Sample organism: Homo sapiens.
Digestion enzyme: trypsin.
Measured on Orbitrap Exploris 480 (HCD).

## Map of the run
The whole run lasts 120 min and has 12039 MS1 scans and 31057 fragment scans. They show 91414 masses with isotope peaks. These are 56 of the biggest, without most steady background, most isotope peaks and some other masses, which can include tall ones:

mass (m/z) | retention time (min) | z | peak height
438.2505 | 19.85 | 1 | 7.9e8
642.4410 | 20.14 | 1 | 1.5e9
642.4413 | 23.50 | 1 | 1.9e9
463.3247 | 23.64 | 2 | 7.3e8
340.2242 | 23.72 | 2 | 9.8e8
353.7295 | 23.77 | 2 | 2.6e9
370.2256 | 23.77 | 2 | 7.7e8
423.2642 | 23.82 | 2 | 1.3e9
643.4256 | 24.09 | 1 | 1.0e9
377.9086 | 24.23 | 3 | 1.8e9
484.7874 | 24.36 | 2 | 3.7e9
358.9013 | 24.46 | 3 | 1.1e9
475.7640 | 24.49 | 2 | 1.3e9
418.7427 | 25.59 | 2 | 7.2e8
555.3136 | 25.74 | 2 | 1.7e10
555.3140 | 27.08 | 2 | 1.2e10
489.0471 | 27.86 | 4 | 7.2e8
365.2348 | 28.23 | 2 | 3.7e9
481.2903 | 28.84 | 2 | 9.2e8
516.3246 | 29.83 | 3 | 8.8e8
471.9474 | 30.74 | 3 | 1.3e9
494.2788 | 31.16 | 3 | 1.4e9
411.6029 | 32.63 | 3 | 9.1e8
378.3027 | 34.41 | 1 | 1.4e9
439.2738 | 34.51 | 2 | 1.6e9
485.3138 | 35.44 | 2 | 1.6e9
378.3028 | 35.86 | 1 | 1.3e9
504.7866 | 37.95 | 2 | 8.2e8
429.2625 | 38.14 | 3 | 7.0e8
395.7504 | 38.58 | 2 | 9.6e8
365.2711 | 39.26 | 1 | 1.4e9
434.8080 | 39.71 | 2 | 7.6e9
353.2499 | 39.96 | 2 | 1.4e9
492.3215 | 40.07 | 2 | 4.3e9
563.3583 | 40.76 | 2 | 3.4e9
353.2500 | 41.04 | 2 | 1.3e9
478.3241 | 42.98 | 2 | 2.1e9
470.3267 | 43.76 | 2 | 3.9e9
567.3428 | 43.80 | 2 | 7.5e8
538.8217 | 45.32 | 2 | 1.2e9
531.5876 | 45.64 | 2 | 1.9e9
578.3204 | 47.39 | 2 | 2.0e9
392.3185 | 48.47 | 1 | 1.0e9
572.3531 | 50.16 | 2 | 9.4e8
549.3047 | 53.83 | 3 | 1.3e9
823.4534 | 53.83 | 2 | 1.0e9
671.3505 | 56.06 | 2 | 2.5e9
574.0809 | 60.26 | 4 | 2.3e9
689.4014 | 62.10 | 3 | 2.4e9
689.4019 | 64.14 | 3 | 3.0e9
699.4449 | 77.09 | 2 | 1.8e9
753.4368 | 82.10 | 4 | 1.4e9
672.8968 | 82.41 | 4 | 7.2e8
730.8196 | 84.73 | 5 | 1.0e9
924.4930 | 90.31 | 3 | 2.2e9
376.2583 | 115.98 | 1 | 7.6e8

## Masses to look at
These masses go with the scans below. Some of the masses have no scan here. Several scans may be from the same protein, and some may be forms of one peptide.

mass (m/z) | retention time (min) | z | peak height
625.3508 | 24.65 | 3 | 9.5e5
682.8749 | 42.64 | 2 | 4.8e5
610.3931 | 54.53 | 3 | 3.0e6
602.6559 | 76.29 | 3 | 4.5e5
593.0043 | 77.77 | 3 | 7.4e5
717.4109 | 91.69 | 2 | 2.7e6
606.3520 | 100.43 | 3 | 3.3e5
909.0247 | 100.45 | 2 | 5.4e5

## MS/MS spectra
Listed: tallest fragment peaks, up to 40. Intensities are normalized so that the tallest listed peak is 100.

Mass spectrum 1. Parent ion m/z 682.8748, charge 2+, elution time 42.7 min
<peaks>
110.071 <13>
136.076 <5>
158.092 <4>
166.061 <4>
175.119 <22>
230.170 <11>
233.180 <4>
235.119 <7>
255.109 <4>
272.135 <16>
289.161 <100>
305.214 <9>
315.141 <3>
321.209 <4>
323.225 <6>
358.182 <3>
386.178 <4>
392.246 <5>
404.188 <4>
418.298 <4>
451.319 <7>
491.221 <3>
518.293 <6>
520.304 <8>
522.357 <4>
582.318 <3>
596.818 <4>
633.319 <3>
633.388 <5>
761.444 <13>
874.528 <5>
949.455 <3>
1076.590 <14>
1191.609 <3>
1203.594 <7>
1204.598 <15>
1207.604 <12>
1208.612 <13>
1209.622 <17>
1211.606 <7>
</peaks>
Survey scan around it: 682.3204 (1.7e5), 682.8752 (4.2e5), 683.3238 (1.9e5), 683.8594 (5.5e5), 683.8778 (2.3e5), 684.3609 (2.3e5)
Rank 1: (tmtpro)-SQLQISN(deam)NR
Confidence: near certain, 99%
From: Desmoplakin (DSP, P15924)
Fragment annotation:
ion	m/z
y_2	289.161
y_1	175.119
y_2-17	272.135
b_7	1076.590
b_4	761.444
intact tag	305.214
b_2	520.304
b_5	874.528
b_3	633.388
b_1	392.246
y_3	404.188
y_3-18	386.178
y_1-17	158.092
y_4	491.221

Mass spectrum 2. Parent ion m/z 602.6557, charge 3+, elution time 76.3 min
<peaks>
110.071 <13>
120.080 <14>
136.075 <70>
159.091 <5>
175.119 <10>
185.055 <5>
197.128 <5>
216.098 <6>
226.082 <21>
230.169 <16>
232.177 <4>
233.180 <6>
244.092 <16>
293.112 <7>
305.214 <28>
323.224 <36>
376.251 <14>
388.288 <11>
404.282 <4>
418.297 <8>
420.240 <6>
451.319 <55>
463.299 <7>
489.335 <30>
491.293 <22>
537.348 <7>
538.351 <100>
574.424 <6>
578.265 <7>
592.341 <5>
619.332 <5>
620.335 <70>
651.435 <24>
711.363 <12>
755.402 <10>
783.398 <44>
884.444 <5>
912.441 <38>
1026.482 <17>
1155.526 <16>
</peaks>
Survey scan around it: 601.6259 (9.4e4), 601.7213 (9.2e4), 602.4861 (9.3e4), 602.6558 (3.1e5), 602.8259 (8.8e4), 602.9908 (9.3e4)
Rank 1: (tmtpro)-WEYENELSK(tmtpro)
Confidence: near certain, 99%
From: Desmoplakin (DSP, P15924)
Fragment annotation:
ion	m/z
y_2	538.351
b_2	620.335
imm Y	136.075
y_1	451.319
b_3	783.398
b_4	912.441
intact tag	305.214
y_3	651.435
b_1	491.293
internal EN-18	226.082
b_5	1026.482
internal EN	244.092
b_6	1155.526
a_3	755.402
internal EY	293.112
a_1	463.299
internal EN-28	216.098
a_2	592.341
a_4	884.444
imm W	159.091

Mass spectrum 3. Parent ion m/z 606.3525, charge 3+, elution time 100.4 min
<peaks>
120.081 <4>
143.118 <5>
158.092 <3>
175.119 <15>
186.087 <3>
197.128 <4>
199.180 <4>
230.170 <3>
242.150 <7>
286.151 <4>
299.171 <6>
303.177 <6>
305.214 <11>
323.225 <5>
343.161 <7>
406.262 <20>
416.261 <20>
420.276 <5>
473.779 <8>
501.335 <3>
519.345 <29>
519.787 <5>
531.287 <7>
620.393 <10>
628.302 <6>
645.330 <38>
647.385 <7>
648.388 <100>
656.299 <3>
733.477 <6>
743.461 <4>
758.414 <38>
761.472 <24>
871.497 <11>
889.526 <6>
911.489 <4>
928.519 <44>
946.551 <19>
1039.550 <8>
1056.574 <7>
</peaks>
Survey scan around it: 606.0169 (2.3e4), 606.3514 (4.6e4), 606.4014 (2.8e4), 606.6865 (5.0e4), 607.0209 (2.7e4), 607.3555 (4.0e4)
Rank 1: (tmtpro)-TLELQGLINDLQR
Confidence: near certain, 99%
From: Desmoplakin (DSP, P15924)
Fragment annotation:
ion	m/z
b_3	648.388
y_8	928.519
y_5	645.330
y_6	758.414
b_2	519.345
b_4	761.472
y_3	416.261
b_1	406.262
b_6	946.551
y_1	175.119
intact tag	305.214
y_7	871.497
a_3	620.393
y_9-17	1039.550
y_4	531.287
internal LQ	242.150
y_9	1056.574
internal IND	343.161
a_4	733.477
y_2	303.177
internal LQG	299.171
y_5-17	628.302
b_5	889.526
y_9-18^2	519.787
y_2-17	286.151
b_4-18	743.461
y_8-17	911.489
b_2-18	501.335
internal QG	186.087
y_1-17	158.092

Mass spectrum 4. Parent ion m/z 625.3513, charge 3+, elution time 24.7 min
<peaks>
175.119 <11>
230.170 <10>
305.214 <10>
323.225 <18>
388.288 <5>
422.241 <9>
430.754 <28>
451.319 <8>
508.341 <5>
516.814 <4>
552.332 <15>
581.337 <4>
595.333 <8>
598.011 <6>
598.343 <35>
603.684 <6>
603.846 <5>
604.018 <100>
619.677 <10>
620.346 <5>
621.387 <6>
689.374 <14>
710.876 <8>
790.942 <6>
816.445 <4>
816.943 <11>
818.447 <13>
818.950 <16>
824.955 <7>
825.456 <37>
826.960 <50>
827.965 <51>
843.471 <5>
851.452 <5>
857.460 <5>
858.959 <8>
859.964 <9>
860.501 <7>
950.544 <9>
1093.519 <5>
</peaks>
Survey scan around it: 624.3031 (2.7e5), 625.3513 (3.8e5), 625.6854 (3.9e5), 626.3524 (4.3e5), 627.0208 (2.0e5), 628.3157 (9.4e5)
Rank 1: (tmtpro)-RRQDSLESM(ox)K(tmtpro)
Confidence: very likely, 90%
From: Desmoplakin (DSP, P15924)
Fragment annotation:
ion	m/z
parent-64^3	604.018
b_4^2	430.754
intact tag	305.214
parent-17^3	619.677
b_4-17^2	422.241
y_6-64	950.544
b_7^2	595.333
y_1	451.319
b_4	860.501
y_3-64	621.387
b_4-17	843.471
y_2-17	581.337

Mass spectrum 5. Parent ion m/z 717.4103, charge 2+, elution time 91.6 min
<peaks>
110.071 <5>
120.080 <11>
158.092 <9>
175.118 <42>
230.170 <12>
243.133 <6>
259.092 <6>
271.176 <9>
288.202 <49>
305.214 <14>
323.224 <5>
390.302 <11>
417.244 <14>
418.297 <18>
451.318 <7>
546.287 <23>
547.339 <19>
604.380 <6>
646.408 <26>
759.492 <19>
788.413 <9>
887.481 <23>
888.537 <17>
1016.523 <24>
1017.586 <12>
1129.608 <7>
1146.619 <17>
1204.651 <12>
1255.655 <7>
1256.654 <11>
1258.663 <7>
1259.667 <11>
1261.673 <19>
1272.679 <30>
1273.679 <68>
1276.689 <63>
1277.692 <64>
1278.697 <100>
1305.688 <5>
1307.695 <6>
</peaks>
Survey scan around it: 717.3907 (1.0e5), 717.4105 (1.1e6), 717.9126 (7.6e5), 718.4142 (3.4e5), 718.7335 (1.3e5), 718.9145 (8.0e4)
Rank 1: (tmtpro)-IEVLEEELR
Confidence: near certain, 99%
From: Desmoplakin (DSP, P15924)
Fragment annotation:
ion	m/z
y_2	288.202
y_1	175.118
b_3	646.408
y_8	1016.523
y_4	546.287
y_7	887.481
b_2	547.339
b_4	759.492
b_1	418.297
b_5	888.537
b_7	1146.619
intact tag	305.214
y_3	417.244
a_1	390.302
y_1-17	158.092
y_2-17	271.176
y_6	788.413
internal EE	259.092
internal LE	243.133

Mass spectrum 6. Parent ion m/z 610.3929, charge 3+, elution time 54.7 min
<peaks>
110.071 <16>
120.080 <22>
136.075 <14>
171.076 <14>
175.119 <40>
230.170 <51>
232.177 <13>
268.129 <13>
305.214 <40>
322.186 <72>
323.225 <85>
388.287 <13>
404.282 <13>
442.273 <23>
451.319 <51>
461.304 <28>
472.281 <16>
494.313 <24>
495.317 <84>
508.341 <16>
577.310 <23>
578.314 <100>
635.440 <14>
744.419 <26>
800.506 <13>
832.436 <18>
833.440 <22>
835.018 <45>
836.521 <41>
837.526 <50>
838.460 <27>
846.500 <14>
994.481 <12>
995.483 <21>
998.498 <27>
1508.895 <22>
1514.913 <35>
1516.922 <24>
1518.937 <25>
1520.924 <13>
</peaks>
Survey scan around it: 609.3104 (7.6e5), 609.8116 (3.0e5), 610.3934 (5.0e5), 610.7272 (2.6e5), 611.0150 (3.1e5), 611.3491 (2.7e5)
Rank 1: (tmtpro)-SLK(tmtpro)EQAIK(tmtpro)
Confidence: very likely, 90%
From: Desmoplakin (DSP, P15924)
Fragment annotation:
ion	m/z
y_1	451.319
intact tag	305.214
y_3	635.440

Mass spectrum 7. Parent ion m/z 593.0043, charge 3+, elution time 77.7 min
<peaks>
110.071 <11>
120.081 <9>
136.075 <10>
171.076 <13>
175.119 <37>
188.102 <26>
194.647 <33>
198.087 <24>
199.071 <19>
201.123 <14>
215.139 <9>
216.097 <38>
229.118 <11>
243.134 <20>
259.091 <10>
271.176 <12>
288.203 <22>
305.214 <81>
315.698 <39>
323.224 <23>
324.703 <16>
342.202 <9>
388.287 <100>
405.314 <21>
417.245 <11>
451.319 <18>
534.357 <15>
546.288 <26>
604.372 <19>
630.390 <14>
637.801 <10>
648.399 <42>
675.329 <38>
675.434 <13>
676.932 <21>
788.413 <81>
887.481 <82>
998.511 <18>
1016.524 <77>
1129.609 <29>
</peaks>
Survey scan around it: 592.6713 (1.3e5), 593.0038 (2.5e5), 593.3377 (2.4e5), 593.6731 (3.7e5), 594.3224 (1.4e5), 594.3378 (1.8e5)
Compared with scan 5, this peptide measures about 343.19 Da heavier. The peaks in common include that scan's y_1, y_2, y_3, y_4, y_6, y_7 and y_8.
Rank 1: NTK(tmtpro)IEVLEEELR
Confidence: near certain, 99%
From: Desmoplakin (DSP, P15924)
Fragment annotation:
ion	m/z
y_7	887.481
intact tag	305.214
y_6	788.413
y_8	1016.524
b_3	648.399
b_3-18^2	315.698
b_2	216.097
y_5	675.329
y_1	175.119
y_9	1129.609
a_2	188.102
y_4	546.288
b_2-18	198.087
y_2	288.203
internal IE	243.134
b_2-17	199.071
y_8-18	998.511
b_3^2	324.703
internal TK(tmtpro)	534.357
internal EV-28	201.123
b_3-18	630.390
internal K(tmtpro)IE	675.434
y_2-17	271.176
y_3	417.245
internal EV	229.118
internal EE	259.091
internal IEV	342.202
internal IE-28	215.139

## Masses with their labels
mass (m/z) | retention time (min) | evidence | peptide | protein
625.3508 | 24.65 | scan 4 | (tmtpro)-RRQDSLESM(ox)K(tmtpro) | DSP
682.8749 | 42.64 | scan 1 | (tmtpro)-SQLQISN(deam)NR | DSP
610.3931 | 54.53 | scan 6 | (tmtpro)-SLK(tmtpro)EQAIK(tmtpro) | DSP
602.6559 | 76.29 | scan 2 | (tmtpro)-WEYENELSK(tmtpro) | DSP
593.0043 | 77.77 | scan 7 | NTK(tmtpro)IEVLEEELR | DSP
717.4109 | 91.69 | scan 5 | (tmtpro)-IEVLEEELR | DSP
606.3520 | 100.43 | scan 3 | (tmtpro)-TLELQGLINDLQR | DSP
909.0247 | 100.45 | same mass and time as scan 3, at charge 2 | (tmtpro)-TLELQGLINDLQR | DSP

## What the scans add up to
- Scans 1, 2, 3, 4, 5, 6 and 7: 7 peptides of Desmoplakin (DSP, P15924). These scans cover residues 907-916, 1031-1042, 1342-1350, 1604-1611 and 1754-1775 of its 2871 residues.